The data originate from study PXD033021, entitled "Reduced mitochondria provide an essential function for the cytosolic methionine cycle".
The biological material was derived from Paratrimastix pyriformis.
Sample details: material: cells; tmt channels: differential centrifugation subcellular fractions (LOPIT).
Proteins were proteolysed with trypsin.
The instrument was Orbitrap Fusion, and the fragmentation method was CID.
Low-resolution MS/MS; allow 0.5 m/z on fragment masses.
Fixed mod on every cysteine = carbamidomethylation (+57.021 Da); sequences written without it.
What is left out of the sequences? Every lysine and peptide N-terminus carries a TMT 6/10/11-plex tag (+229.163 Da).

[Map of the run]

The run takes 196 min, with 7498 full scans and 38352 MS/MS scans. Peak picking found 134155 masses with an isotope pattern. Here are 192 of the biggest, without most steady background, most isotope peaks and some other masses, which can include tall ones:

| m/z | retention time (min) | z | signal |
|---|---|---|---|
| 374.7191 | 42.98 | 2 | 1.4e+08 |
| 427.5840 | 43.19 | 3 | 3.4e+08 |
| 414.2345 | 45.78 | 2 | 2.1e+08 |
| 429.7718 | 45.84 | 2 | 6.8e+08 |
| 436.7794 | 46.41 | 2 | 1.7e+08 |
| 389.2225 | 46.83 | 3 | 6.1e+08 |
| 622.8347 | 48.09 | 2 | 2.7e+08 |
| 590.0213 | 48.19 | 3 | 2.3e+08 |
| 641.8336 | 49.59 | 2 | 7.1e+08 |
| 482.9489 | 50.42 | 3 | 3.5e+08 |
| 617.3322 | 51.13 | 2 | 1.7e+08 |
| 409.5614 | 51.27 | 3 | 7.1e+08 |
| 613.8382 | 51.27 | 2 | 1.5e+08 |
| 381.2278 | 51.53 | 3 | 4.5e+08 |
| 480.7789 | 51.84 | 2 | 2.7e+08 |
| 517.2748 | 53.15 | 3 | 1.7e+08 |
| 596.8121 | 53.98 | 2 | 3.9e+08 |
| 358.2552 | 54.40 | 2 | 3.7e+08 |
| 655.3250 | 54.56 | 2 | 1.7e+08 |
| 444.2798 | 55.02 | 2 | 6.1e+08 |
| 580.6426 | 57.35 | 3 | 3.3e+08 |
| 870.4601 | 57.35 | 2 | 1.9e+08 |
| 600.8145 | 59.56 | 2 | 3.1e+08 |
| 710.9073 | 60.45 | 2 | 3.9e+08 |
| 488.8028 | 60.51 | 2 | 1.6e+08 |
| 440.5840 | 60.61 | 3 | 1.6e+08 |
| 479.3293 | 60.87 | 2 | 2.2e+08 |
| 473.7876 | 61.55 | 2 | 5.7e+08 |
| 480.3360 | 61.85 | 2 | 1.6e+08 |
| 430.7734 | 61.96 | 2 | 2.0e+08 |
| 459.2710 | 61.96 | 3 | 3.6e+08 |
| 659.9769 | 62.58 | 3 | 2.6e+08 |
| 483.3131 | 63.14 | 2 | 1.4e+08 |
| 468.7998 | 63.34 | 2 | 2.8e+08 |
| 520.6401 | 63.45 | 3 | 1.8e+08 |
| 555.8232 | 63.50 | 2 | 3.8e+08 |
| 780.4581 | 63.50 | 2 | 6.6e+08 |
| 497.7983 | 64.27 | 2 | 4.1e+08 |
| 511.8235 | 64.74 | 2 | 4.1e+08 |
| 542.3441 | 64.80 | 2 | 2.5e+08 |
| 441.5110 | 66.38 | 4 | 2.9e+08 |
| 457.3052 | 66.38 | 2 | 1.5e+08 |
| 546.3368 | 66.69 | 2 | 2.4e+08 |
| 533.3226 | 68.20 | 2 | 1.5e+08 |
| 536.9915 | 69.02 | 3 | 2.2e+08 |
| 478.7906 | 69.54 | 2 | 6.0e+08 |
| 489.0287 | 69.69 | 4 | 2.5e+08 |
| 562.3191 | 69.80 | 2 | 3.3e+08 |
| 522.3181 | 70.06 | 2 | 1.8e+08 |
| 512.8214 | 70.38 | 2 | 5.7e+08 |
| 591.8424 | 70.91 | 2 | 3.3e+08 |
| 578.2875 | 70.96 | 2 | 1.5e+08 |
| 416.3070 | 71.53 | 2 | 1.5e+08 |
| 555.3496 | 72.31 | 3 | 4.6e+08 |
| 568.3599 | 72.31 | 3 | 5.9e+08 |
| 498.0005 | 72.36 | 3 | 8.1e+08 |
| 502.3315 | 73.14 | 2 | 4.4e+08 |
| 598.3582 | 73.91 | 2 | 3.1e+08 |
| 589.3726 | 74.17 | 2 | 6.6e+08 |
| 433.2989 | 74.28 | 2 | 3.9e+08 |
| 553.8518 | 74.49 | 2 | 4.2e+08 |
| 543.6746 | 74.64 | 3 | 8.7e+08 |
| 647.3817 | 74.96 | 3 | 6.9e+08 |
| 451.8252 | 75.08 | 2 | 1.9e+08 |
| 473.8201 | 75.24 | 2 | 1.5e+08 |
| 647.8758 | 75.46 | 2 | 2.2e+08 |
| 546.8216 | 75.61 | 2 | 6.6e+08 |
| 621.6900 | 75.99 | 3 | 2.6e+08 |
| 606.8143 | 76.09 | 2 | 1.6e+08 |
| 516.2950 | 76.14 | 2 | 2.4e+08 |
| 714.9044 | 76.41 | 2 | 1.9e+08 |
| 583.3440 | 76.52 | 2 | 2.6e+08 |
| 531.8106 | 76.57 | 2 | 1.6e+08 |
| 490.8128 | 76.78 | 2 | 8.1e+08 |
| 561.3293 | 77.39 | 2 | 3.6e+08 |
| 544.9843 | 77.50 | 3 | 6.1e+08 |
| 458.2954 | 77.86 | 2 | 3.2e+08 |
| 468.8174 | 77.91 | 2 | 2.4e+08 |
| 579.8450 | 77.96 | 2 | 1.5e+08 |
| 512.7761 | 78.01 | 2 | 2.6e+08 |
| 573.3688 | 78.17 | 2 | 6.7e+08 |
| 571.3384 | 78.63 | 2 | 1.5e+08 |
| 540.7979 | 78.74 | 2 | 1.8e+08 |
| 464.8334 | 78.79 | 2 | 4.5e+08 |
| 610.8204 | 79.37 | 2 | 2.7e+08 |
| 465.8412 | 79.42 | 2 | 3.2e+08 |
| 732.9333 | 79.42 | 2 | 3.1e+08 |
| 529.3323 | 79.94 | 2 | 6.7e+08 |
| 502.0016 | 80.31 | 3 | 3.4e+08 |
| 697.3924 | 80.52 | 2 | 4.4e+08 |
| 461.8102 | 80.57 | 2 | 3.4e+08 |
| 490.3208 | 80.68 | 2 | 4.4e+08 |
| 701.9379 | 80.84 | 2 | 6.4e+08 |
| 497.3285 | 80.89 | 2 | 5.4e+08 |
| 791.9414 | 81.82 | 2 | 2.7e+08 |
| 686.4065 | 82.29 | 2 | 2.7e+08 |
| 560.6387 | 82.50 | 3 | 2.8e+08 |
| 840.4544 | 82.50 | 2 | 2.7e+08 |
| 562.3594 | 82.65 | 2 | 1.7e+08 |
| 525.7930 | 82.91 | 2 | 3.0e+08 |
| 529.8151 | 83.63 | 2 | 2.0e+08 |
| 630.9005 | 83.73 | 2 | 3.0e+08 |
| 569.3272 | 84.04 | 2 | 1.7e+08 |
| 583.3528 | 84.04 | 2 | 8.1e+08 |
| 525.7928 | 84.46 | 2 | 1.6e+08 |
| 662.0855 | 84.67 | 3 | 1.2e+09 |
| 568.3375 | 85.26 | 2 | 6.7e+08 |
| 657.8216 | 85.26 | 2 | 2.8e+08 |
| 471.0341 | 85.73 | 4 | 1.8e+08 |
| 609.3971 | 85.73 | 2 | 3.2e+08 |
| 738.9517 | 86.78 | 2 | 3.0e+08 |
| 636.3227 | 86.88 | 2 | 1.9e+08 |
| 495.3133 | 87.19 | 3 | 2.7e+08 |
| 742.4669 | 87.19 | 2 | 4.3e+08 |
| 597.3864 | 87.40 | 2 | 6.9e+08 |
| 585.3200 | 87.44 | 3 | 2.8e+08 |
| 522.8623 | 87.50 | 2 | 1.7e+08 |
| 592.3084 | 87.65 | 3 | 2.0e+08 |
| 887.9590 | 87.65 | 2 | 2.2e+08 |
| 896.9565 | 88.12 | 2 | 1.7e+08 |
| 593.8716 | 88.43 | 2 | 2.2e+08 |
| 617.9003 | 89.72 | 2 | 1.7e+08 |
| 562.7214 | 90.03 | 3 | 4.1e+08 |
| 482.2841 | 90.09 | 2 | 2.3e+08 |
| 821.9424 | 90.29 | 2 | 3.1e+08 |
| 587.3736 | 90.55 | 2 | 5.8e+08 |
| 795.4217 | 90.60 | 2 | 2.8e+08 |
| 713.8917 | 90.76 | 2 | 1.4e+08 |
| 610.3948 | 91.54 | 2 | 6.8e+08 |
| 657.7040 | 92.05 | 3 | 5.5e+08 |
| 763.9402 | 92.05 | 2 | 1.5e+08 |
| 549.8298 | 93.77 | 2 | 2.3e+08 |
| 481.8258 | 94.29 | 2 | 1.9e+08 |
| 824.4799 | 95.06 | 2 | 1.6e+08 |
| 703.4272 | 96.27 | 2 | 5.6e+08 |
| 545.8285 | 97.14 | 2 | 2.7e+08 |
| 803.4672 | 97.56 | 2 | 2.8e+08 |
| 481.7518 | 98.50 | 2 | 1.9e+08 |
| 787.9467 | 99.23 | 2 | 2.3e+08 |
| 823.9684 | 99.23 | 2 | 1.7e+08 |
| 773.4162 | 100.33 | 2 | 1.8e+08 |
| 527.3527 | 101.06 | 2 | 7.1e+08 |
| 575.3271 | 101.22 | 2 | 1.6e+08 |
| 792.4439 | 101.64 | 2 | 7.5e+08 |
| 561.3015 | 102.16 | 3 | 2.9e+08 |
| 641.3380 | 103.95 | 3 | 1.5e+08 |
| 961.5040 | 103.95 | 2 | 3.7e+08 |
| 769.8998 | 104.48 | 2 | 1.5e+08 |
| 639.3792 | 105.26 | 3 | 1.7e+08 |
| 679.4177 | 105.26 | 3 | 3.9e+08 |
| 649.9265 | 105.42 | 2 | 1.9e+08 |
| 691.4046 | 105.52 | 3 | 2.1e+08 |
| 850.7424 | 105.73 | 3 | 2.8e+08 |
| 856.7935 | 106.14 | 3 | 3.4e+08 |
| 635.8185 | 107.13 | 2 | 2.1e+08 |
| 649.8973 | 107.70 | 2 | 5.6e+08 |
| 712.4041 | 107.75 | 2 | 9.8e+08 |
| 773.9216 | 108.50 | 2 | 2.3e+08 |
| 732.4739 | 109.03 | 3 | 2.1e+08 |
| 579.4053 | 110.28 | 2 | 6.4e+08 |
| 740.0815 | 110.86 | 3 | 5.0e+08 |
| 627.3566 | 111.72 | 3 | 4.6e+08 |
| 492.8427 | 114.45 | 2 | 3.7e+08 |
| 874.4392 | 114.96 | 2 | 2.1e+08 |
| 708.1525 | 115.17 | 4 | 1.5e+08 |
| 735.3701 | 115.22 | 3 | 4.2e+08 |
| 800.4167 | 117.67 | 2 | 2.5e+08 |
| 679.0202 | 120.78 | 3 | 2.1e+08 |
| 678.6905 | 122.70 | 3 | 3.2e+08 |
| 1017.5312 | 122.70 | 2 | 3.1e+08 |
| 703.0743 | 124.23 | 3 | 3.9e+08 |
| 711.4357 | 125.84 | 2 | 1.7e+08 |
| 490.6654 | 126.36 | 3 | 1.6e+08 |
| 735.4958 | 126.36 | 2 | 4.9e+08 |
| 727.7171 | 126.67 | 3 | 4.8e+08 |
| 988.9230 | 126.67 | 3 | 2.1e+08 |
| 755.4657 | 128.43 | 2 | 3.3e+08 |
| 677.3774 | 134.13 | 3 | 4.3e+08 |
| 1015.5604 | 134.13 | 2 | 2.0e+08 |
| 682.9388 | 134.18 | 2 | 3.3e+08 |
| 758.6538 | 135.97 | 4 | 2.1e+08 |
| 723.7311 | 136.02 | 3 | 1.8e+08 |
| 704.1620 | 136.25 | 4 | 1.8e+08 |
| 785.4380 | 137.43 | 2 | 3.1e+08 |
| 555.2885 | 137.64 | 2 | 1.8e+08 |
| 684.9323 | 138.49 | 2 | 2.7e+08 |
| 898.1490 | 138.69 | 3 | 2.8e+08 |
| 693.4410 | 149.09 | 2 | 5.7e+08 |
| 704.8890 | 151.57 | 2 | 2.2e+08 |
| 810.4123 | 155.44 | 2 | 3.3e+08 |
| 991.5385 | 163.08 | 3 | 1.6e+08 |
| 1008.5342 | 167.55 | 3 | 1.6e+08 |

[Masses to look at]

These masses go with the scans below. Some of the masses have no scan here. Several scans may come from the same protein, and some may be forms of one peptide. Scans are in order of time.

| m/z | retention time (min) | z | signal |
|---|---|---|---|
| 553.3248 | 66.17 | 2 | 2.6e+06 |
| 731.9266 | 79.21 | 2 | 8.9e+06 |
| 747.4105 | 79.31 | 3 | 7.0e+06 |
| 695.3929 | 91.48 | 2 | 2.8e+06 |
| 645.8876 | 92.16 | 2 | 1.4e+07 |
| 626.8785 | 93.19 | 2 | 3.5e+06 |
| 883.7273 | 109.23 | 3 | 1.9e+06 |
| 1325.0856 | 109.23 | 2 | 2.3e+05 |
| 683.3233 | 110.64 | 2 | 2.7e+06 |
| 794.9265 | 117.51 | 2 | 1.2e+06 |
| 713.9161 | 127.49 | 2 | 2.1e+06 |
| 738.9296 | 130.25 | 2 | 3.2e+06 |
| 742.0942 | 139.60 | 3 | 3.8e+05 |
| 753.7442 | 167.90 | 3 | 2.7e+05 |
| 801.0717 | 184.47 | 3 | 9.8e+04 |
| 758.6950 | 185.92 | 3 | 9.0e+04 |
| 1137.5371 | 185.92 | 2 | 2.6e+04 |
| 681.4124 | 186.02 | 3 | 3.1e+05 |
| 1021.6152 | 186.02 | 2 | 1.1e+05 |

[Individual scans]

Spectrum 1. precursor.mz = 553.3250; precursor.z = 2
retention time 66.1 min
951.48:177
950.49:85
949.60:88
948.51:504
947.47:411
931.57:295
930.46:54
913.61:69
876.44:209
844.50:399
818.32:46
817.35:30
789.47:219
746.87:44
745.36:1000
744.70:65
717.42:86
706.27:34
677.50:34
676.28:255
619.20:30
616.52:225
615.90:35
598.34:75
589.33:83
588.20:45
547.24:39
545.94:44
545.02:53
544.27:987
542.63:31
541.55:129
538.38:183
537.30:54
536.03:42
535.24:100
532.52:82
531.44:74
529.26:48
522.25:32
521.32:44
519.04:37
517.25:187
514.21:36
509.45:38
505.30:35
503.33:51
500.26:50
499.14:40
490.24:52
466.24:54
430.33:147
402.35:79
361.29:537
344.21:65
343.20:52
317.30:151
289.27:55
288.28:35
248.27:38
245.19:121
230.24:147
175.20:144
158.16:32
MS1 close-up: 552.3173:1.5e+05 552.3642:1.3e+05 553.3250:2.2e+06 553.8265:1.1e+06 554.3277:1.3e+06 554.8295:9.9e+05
Candidate sequences:
  SLSLDVSR: high, 99%
Source protein: Uncharacterized protein (PAPYR_9489, A0ABQ8U897)
Identified fragments:
ion	m/z
y(1)	175.20
y(3)	361.29
y(5)	589.33
y(6)	676.28
y(7)	789.47
b(1)	317.30
b(2)	430.33
b(3)	517.25
b(5)	745.36
b(6)	844.50
b(7)	931.57
y(1)-NH3	158.16
y(2)-NH3	245.19
y(3)-H2O	343.20
y(3)-NH3	344.21
b(7)-H2O	913.61
a(1)	289.27
a(2)	402.35
a(5)	717.42
p-H2O²⁺	544.27

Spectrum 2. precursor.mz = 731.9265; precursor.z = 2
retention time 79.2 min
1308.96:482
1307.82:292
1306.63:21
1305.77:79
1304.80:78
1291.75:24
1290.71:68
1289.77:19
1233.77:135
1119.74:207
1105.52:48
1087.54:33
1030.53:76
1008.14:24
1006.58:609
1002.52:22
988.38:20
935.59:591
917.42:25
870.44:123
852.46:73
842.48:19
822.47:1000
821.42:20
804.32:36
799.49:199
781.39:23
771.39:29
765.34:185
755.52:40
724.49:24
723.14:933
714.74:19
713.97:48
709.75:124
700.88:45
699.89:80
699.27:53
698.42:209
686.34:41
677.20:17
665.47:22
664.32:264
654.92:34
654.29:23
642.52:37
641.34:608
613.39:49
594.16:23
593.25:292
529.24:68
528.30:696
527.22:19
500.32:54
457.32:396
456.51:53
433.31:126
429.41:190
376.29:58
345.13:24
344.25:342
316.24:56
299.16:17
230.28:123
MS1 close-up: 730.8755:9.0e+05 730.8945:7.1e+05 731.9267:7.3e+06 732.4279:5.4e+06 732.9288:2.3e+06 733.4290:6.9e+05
Candidate sequences:
  NLALGTACGK: high, 99%
Source protein: 60S ribosomal protein L30 (PAPYR_9459, A0ABQ8UCE6)
Identified fragments:
ion	m/z
y(1)	376.29
y(2)	433.31
y(3)	593.25
y(4)	664.32
y(5)	765.34
y(6)	822.47
y(7)	935.59
y(8)	1006.58
y(9)	1119.74
b(1)	344.25
b(2)	457.32
b(3)	528.30
b(4)	641.34
b(5)	698.42
b(6)	799.49
b(7)	870.44
b(8)	1030.53
b(9)	1087.54
y(7)-H2O	917.42
b(6)-H2O	781.39
b(7)-H2O	852.46
a(1)	316.24
a(2)	429.41
a(3)	500.32
a(4)	613.39
a(8)	1002.52
p-H2O²⁺	723.14
b(3) 13C	529.24
y(3) 13C	594.16
b(4) 13C	642.52
y(4) 13C	665.47
b(5) 13C	699.27

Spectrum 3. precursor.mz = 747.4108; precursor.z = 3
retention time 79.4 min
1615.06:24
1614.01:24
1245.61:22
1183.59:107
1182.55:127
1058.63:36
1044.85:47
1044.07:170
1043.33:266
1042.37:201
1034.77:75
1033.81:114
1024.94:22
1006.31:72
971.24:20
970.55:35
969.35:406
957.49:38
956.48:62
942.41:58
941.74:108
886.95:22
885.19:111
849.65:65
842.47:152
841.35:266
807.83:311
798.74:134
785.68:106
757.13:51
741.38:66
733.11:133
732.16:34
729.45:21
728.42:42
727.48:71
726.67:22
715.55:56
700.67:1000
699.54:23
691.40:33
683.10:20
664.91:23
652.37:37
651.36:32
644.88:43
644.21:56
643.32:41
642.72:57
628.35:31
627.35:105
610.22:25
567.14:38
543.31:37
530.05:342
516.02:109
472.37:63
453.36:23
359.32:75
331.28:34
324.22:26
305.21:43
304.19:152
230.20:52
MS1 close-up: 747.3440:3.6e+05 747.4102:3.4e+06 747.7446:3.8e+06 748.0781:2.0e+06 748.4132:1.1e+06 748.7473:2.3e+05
Candidate sequences:
  EIATGKPEDITPPEER: high, 99%
Source protein: DNA2/NAM7 helicase helicase domain-containing protein (PAPYR_4794, A0ABQ8UPK2)
Identified fragments:
ion	m/z
y(2)	304.19
y(5)	627.35
y(7)	841.35
y(8)	956.48
y(10)	1182.55
y(13)²⁺	849.65
y(14)²⁺	885.19
y(15)²⁺	941.74
b(1)	359.32
b(2)	472.37
b(4)	644.21
b(6)	1058.63
b(9)²⁺	700.67
b(10)²⁺	757.13
b(11)	1614.01
b(11)²⁺	807.83
b(14)²⁺	969.35
b(15)²⁺	1033.81
y(5)-NH3	610.22
b(9)-H2O²⁺	691.40
a(1)	331.28
b(6)²⁺ or y(4)	530.05
b(11)-H2O²⁺ or y(12)²⁺	798.74
y(5) 13C	628.35
y(7) 13C	842.47
y(8) 13C	957.49
y(10) 13C	1183.59
b(11) 13C	1615.06

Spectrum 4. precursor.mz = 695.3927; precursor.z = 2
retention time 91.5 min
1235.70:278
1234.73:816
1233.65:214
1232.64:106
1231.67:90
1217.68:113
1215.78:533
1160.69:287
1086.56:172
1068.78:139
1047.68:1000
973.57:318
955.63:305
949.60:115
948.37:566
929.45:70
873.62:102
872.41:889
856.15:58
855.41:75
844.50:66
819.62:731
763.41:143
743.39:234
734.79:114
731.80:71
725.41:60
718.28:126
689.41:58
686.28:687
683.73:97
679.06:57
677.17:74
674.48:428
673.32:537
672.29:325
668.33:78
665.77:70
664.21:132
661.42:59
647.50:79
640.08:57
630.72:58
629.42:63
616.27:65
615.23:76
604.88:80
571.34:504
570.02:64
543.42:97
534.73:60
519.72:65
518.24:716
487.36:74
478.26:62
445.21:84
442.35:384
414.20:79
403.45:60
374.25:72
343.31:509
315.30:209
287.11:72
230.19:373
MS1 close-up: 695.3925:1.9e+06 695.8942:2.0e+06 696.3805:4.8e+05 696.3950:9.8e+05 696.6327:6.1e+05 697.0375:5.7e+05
Candidate sequences:
  LVETAETLER: high, 99%
Source protein: Cleavage stimulation factor 50 kDa subunit (PAPYR_5772, A0ABQ8UK13)
Identified fragments:
ion	m/z
y(4)	518.24
y(5)	647.50
y(6)	718.28
y(7)	819.62
y(8)	948.37
y(9)	1047.68
b(1)	343.31
b(2)	442.35
b(3)	571.34
b(4)	672.29
b(5)	743.39
b(6)	872.41
b(7)	973.57
b(8)	1086.56
b(9)	1215.78
y(2)-NH3	287.11
y(5)-H2O	629.42
b(5)-H2O	725.41
b(8)-H2O	1068.78
a(1)	315.30
a(2)	414.20
a(3)	543.42
a(6)	844.50
p-H2O²⁺	686.28

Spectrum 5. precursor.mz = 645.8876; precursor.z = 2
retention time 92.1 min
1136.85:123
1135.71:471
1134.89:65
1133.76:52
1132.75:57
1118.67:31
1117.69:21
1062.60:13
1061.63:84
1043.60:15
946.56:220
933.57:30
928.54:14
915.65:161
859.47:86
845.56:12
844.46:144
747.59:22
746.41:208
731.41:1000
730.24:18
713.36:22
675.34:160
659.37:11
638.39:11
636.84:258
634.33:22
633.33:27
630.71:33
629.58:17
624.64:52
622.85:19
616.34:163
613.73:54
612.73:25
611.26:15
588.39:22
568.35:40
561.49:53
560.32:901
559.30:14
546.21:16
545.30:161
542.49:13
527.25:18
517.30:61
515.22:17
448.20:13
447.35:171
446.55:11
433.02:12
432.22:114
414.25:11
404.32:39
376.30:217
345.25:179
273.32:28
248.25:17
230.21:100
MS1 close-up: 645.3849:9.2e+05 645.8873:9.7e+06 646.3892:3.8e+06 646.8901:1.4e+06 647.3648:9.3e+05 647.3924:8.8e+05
Candidate sequences:
  DSLADLAK: high, 99%
Source protein: Proteasome subunit beta (PAPYR_3641, A0ABQ8URA7)
Identified fragments:
ion	m/z
y(1)	376.30
y(2)	447.35
y(3)	560.32
y(4)	675.34
y(5)	746.41
y(6)	859.47
y(7)	946.56
b(1)	345.25
b(2)	432.22
b(3)	545.30
b(4)	616.34
b(5)	731.41
b(6)	844.46
b(7)	915.65
b(2)-H2O	414.25
b(5)-H2O	713.36
a(2)	404.32
a(3)	517.30
a(4)	588.39
p-H2O²⁺	636.84
b(2) 13C	433.02
y(2) 13C	448.20
b(3) 13C	546.21
y(3) 13C	561.49
y(5) 13C	747.59
b(6) 13C	845.56

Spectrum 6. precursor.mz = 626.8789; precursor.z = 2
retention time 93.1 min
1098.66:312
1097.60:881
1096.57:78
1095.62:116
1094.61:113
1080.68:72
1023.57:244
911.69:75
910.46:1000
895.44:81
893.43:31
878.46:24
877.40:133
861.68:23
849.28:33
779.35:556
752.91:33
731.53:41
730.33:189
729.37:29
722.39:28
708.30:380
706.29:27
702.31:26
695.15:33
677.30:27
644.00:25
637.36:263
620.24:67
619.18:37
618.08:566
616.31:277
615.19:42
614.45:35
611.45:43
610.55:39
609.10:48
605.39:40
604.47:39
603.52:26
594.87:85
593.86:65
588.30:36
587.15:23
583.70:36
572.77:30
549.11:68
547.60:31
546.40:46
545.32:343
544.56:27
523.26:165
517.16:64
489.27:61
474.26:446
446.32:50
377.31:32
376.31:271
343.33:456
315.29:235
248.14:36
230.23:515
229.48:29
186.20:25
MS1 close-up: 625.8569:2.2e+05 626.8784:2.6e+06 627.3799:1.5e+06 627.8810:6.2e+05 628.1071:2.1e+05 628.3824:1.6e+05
Candidate sequences:
  IMAANFK: high, 99%
Source protein: Proteasome subunit alpha type-6-B (PAPYR_4888, A0ABQ8UIP3)
Identified fragments:
ion	m/z
y(1)	376.31
y(2)	523.26
y(3)	637.36
y(4)	708.30
y(5)	779.35
y(6)	910.46
b(1)	343.33
b(2)	474.26
b(3)	545.32
b(4)	616.31
b(5)	730.33
b(6)	877.40
y(3)-NH3	620.24
y(6)-NH3	893.43
a(1)	315.29
a(2)	446.32
a(4)	588.30
p-H2O²⁺	618.08
y(1) 13C	377.31
b(3) 13C	546.40
b(6) 13C	878.46

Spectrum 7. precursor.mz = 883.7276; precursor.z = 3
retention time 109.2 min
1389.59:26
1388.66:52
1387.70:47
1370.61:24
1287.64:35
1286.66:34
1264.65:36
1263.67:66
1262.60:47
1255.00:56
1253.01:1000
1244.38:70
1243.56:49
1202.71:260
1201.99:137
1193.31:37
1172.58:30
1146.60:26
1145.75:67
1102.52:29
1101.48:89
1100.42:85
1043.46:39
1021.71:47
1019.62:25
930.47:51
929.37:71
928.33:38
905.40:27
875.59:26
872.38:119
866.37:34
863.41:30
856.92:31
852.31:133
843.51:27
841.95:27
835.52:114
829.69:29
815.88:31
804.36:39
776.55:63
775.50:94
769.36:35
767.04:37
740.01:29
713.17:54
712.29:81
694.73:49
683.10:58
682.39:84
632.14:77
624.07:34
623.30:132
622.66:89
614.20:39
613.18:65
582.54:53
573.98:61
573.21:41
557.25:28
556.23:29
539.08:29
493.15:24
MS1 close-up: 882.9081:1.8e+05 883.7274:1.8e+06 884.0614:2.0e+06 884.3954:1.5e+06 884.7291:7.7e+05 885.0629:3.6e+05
Candidate sequences:
  YYGVGCM(ox)SVTDAGDSDIDHLTQ: high, 99%
Source protein: 60S ribosomal protein L30 (PAPYR_9459, A0ABQ8UCE6)
Identified fragments:
ion	m/z
y(8)	928.33
y(9)	1043.46
y(10)	1100.42
b(2)	556.23
b(4)	712.29
b(5)	769.36
b(6)	929.37
b(9)	1262.60
b(10)²⁺	682.39
b(12)²⁺	775.50
b(20)²⁺	1201.99
b(6) 13C	930.47

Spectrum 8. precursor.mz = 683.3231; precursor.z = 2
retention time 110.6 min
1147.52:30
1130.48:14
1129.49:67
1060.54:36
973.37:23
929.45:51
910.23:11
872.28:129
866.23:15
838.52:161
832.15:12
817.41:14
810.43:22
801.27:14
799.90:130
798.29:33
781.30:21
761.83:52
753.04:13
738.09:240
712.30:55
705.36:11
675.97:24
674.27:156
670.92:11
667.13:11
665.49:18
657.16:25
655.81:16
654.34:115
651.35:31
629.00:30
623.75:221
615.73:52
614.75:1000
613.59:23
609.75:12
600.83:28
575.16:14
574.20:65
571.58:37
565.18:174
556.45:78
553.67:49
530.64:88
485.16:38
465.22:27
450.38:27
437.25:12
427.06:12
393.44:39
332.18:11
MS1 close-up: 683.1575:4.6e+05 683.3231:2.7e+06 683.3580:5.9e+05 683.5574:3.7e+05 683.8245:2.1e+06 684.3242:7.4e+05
Relative to scan 7, this peptide measures about 1283.53 Da lighter. Recurring here: that scan's b(2), b(4) and b(6).
Candidate sequences:
  YYGVGCMSVT: fairly high, 90%
Source protein: 60S ribosomal protein L30 (PAPYR_9459, A0ABQ8UCE6)
Identified fragments:
ion	m/z
y(6)	654.34
y(8)	810.43
y(9)	973.37
b(1)	393.44
b(2)	556.45
b(4)	712.30
b(6)	929.45
b(7)	1060.54
b(8)	1147.52
b(8)-H2O	1129.49
p-H2O²⁺	674.27
b(8)-H2O 13C	1130.48

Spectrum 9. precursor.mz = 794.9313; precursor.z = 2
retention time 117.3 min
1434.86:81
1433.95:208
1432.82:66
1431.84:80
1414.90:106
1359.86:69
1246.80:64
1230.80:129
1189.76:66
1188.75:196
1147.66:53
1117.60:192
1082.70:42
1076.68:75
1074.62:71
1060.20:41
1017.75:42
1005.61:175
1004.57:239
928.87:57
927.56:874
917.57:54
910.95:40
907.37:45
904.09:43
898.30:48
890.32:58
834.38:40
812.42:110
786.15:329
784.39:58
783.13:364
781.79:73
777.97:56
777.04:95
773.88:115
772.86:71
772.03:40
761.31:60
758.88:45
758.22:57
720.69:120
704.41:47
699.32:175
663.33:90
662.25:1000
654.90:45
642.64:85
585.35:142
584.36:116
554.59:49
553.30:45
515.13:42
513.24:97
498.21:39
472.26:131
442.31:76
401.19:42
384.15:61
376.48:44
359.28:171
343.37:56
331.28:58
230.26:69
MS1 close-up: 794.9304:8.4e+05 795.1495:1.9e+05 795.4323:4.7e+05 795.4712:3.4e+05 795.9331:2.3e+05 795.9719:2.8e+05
Candidate sequences:
  EIINIDFNPER: high, 99%
Source protein: Elongator complex protein 1 (PAPYR_4137, A0ABQ8UKK3)
Identified fragments:
ion	m/z
y(3)	401.19
y(4)	515.13
y(5)	662.25
y(7)	890.32
y(8)	1004.57
y(9)	1117.60
y(10)	1230.80
b(1)	359.28
b(2)	472.26
b(3)	585.35
b(4)	699.32
b(5)	812.42
b(6)	927.56
b(7)	1074.62
b(8)	1188.75
b(10)	1414.90
y(3)-NH3	384.15
y(4)-NH3	498.21
a(1)	331.28
p-H2O²⁺	786.15
y(5) 13C	663.33
y(8) 13C	1005.61
b(8) 13C	1189.76

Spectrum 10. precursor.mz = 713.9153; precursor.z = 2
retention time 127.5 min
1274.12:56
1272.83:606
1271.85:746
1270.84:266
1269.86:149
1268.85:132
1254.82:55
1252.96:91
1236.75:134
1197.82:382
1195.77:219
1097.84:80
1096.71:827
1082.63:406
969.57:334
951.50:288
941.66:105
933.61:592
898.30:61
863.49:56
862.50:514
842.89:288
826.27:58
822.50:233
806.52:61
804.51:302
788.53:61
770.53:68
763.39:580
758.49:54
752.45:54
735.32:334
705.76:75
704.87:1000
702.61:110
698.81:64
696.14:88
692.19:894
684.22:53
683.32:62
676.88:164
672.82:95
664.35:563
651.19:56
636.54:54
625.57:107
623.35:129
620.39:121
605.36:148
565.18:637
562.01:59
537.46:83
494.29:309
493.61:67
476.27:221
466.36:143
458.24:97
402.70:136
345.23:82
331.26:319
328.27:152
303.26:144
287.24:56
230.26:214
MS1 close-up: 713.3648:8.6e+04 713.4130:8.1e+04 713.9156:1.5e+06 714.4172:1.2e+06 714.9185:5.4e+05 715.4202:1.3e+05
Candidate sequences:
  TYAVASFILGR: high, 99%
Source protein: DNA2/NAM7 helicase helicase domain-containing protein (PAPYR_4794, A0ABQ8UPK2)
Identified fragments:
ion	m/z
y(3)	345.23
y(4)	458.24
y(5)	605.36
y(7)	763.39
y(8)	862.50
y(9)	933.61
y(10)	1096.71
b(1)	331.26
b(2)	494.29
b(4)	664.35
b(5)	735.32
b(6)	822.50
b(7)	969.57
b(8)	1082.63
b(9)	1195.77
y(3)-NH3	328.27
b(2)-H2O	476.27
b(6)-H2O	804.51
b(7)-H2O	951.50
a(1)	303.26
a(2)	466.36
a(3)	537.46
a(4)	636.54
p-H2O²⁺	704.87
y(8) 13C	863.49
y(10) 13C	1097.84

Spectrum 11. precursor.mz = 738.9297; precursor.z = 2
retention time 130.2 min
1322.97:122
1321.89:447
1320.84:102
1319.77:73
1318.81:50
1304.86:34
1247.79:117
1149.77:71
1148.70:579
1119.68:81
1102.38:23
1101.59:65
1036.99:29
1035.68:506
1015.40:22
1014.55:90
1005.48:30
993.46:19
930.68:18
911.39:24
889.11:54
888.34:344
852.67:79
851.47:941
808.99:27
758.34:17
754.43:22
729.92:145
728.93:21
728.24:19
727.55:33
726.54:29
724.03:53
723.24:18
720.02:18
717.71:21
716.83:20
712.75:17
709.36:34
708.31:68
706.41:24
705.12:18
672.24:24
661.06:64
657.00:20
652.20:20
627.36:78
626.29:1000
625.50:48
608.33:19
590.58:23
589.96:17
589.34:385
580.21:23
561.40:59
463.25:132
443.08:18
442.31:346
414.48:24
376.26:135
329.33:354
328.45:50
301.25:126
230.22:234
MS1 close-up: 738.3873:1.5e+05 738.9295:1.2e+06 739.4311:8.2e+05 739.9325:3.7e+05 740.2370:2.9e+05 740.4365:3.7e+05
Candidate sequences:
  VLFFDYSK: high, 99%
Source protein: Cleavage stimulation factor 50 kDa subunit (PAPYR_5772, A0ABQ8UK13)
Identified fragments:
ion	m/z
y(1)	376.26
y(2)	463.25
y(3)	626.29
y(5)	888.34
y(6)	1035.68
y(7)	1148.70
b(1)	329.33
b(2)	442.31
b(3)	589.34
b(5)	851.47
b(6)	1014.55
b(7)	1101.59
a(1)	301.25
a(3)	561.40
p-H2O²⁺	729.92
y(3) 13C	627.36
b(5) 13C	852.67
b(6) 13C	1015.40
y(7) 13C	1149.77

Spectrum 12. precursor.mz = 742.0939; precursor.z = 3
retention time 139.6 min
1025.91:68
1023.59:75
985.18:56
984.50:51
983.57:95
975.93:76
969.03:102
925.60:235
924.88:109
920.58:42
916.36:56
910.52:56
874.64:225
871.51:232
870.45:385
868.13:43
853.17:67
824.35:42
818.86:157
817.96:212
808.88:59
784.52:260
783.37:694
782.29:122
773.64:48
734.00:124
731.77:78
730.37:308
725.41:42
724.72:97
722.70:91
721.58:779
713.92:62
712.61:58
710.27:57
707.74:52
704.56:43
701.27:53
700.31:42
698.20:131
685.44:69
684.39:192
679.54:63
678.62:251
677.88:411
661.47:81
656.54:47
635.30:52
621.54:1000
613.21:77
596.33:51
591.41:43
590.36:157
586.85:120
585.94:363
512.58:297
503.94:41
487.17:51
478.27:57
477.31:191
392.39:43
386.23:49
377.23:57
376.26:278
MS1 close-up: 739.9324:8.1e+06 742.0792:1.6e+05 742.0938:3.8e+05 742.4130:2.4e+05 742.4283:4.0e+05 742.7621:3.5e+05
Candidate sequences:
  AQALAPELFALSPAQQAIR: high, 99%
Source protein: Elongator complex protein 1 (PAPYR_4137, A0ABQ8UKK3)
Identified fragments:
ion	m/z
y(4)	487.17
y(7)	783.37
y(8)	870.45
y(9)	983.57
b(5)	684.39
b(7)	910.52
b(8)	1023.59
b(9)²⁺	585.94
b(10)²⁺	621.54
b(11)²⁺	677.88
b(12)²⁺	721.58
b(17)²⁺	969.03
b(4)-NH3	596.33
b(5) 13C	685.44
y(7) 13C	784.52
y(8) 13C	871.51
y(9) 13C	984.50

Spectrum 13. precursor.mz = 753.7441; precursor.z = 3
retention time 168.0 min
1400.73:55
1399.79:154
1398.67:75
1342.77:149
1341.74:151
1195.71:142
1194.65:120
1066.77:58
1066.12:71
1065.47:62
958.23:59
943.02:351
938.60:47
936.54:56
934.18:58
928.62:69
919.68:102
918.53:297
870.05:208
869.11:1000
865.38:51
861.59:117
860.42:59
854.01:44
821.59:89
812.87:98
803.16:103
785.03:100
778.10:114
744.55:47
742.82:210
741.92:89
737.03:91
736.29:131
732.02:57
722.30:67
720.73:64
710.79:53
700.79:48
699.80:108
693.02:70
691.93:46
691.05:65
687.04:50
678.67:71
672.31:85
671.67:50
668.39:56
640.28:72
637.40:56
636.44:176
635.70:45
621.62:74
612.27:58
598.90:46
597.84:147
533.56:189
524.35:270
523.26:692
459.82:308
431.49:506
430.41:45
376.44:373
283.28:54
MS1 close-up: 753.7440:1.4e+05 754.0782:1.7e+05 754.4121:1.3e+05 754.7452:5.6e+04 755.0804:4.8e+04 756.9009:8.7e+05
Candidate sequences:
  MLFSIDEEFGPQLFK: high, 99%
Source protein: Proteasome subunit alpha type-6-B (PAPYR_4888, A0ABQ8UIP3)
Identified fragments:
ion	m/z
y(1)	376.44
y(2)	523.26
y(3)	636.44
y(5)	861.59
y(5)²⁺	431.49
y(6)	918.53
y(6)²⁺	459.82
b(5)	821.59
b(6)	936.54
b(9)	1341.74
b(10)	1398.67
b(10)²⁺	699.80
b(12)²⁺	812.87
b(13)²⁺	869.11
b(10)-H2O²⁺	691.05
y(7)²⁺ or b(7)²⁺	533.56
y(8)²⁺ or b(8)²⁺	597.84
b(8) or y(8)	1194.65
y(2) 13C	524.35
y(3) 13C	637.40
y(6) 13C	919.68
b(9) 13C	1342.77

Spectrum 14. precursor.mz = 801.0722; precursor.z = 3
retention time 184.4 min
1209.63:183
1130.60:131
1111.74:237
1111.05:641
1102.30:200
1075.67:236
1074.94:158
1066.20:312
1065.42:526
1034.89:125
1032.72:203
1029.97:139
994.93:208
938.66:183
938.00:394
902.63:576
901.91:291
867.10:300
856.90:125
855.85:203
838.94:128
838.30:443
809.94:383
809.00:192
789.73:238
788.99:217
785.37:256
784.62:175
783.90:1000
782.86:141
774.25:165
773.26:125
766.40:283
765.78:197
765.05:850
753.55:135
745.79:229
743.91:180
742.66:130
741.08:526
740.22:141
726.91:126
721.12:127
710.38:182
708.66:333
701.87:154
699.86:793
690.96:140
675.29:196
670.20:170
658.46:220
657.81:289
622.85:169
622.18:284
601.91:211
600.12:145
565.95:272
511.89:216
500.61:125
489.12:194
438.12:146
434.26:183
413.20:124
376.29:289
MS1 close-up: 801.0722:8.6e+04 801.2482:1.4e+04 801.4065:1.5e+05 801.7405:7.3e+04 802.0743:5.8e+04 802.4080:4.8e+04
Candidate sequences:
  VLEVSPYIIATMAGGAADCAY: fairly high, 90%
Source protein: Proteasome subunit beta (PAPYR_3641, A0ABQ8URA7)
Identified fragments:
ion	m/z
y(3)	413.20
y(6)	670.20
b(8)	1130.60
b(10)²⁺	657.81
b(11)²⁺	708.66
b(12)²⁺	774.25
b(13)²⁺	809.94
b(14)²⁺	838.30
b(16)²⁺	901.91
b(17)²⁺	938.00
b(18)²⁺	994.93
b(20)²⁺	1111.05
b(12)-H2O²⁺	765.05

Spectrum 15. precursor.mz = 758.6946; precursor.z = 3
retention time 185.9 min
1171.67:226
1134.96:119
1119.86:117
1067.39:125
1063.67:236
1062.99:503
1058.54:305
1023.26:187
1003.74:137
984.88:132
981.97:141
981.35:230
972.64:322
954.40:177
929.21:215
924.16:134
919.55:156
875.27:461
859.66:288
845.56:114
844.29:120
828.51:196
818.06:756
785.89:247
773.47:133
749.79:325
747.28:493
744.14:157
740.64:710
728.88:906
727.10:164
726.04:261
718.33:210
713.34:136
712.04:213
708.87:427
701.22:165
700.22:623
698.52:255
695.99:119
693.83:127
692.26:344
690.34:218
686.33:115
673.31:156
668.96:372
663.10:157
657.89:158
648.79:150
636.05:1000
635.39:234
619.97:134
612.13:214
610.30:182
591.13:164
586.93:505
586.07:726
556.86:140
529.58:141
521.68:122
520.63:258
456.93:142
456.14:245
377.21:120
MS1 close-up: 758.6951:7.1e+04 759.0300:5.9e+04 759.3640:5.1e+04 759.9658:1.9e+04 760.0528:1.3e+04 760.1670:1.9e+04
Candidate sequences:
  EVDAALTEIVEGGGFEDYM: fairly high, 90%
Source protein: Proteasome subunit alpha type-6-B (PAPYR_4888, A0ABQ8UIP3)
Identified fragments:
ion	m/z
y(7)	818.06
y(8)	875.27
b(6)	828.51
b(8)	1058.54
b(9)	1171.67
b(9)²⁺	586.07
b(10)²⁺	636.05
b(11)²⁺	700.22
b(12)²⁺	728.88
b(14)²⁺	785.89
b(15)²⁺	859.66
b(16)²⁺	924.16
b(17)²⁺	981.35
b(18)²⁺	1062.99
b(17)-H2O²⁺	972.64

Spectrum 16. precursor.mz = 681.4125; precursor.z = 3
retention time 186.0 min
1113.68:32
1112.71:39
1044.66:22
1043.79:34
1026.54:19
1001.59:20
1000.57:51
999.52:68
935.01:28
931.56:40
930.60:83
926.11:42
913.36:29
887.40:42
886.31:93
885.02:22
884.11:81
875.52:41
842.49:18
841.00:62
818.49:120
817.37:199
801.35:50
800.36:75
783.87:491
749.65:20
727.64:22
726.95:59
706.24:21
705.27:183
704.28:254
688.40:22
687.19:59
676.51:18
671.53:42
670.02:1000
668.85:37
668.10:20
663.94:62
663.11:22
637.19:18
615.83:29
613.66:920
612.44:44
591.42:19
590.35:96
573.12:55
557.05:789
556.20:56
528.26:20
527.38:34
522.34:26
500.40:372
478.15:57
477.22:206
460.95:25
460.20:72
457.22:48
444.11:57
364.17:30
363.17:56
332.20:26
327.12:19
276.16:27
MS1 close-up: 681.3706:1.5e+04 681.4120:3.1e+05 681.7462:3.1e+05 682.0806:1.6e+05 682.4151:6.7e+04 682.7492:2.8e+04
Candidate sequences:
  ALLPFDILLLNLNSTR: high, 99%
Source protein: DNA2/NAM7 helicase helicase domain-containing protein (PAPYR_4794, A0ABQ8UPK2)
Identified fragments:
ion	m/z
y(2)	276.16
y(3)	363.17
y(4)	477.22
y(5)	590.35
y(6)	704.28
y(7)	817.37
y(8)	930.60
y(9)²⁺	522.34
b(3)	527.38
b(6)	886.31
b(7)	999.52
b(7)²⁺	500.40
b(8)	1112.71
b(8)²⁺	557.05
b(9)²⁺	613.66
b(10)²⁺	670.02
b(11)²⁺	726.95
b(12)²⁺	783.87
b(14)²⁺	884.11
y(4)-NH3	460.20
y(7)-NH3	800.36
y(4) 13C	478.15
y(5) 13C	591.42
y(7)-NH3 13C	801.35
y(7) 13C	818.49
b(6) 13C	887.40
y(8) 13C	931.56
b(7) 13C	1000.57
b(8) 13C	1113.68

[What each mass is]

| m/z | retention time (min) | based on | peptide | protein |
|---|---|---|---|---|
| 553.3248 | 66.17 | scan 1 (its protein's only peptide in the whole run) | SLSLDVSR | Uncharacterized protein (A0ABQ8U897) (rests on one peptide) |
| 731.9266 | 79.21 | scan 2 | NLALGTACGK | 60S ribosomal protein L30 (A0ABQ8UCE6) |
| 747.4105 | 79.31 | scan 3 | EIATGKPEDITPPEER | DNA2/NAM7 helicase helicase domain-containing protein (A0ABQ8UPK2) |
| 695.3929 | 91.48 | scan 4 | LVETAETLER | Cleavage stimulation factor 50 kDa subunit (A0ABQ8UK13) |
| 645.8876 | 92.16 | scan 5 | DSLADLAK | Proteasome subunit beta (A0ABQ8URA7) |
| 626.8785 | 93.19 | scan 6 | IMAANFK | Proteasome subunit alpha type-6-B (A0ABQ8UIP3) |
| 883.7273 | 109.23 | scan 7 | YYGVGCM(ox)SVTDAGDSDIDHLTQ | 60S ribosomal protein L30 (A0ABQ8UCE6) |
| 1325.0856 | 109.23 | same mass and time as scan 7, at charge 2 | YYGVGCM(ox)SVTDAGDSDIDHLTQ | 60S ribosomal protein L30 (A0ABQ8UCE6) |
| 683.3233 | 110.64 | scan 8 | YYGVGCMSVT | 60S ribosomal protein L30 (A0ABQ8UCE6) |
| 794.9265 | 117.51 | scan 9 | EIINIDFNPER | Elongator complex protein 1 (A0ABQ8UKK3) |
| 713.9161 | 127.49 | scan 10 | TYAVASFILGR | DNA2/NAM7 helicase helicase domain-containing protein (A0ABQ8UPK2) |
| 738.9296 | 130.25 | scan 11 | VLFFDYSK | Cleavage stimulation factor 50 kDa subunit (A0ABQ8UK13) |
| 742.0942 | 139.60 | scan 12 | AQALAPELFALSPAQQAIR | Elongator complex protein 1 (A0ABQ8UKK3) |
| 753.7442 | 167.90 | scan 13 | MLFSIDEEFGPQLFK | Proteasome subunit alpha type-6-B (A0ABQ8UIP3) |
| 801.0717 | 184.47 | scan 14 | VLEVSPYIIATMAGGAADCAY | Proteasome subunit beta (A0ABQ8URA7) |
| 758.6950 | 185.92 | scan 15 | EVDAALTEIVEGGGFEDYM | Proteasome subunit alpha type-6-B (A0ABQ8UIP3) |
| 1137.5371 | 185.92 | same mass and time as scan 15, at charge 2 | EVDAALTEIVEGGGFEDYM | Proteasome subunit alpha type-6-B (A0ABQ8UIP3) |
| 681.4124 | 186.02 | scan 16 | ALLPFDILLLNLNSTR | DNA2/NAM7 helicase helicase domain-containing protein (A0ABQ8UPK2) |
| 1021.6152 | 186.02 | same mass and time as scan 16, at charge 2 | ALLPFDILLLNLNSTR | DNA2/NAM7 helicase helicase domain-containing protein (A0ABQ8UPK2) |

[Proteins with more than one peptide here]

- Scans 2, 7 and 8: 3 peptides of 60S ribosomal protein L30 (PAPYR_9459, A0ABQ8UCE6). These scans cover residues 80-111 of its 111 residues.
- Scans 3, 10 and 16: 3 peptides of DNA2/NAM7 helicase helicase domain-containing protein (PAPYR_4794, A0ABQ8UPK2). These scans cover residues 232-247, 322-337 and 382-392 of its 426 residues.
- Scans 4 and 11: 2 peptides of Cleavage stimulation factor 50 kDa subunit (PAPYR_5772, A0ABQ8UK13). These scans cover residues 61-70 and 202-209 of its 514 residues.
- Scans 5 and 14: 2 peptides of Proteasome subunit beta (PAPYR_3641, A0ABQ8URA7). These scans cover residues 59-79 and 234-241 of its 279 residues.
- Scans 6, 13 and 15: 3 peptides of Proteasome subunit alpha type-6-B (PAPYR_4888, A0ABQ8UIP3). These scans cover residues 1767-1773, 1810-1824 and 1882-1900 of its 1914 residues.
- Scans 9 and 12: 2 peptides of Elongator complex protein 1 (PAPYR_4137, A0ABQ8UKK3). These scans cover residues 62-72 and 1447-1465 of its 1558 residues.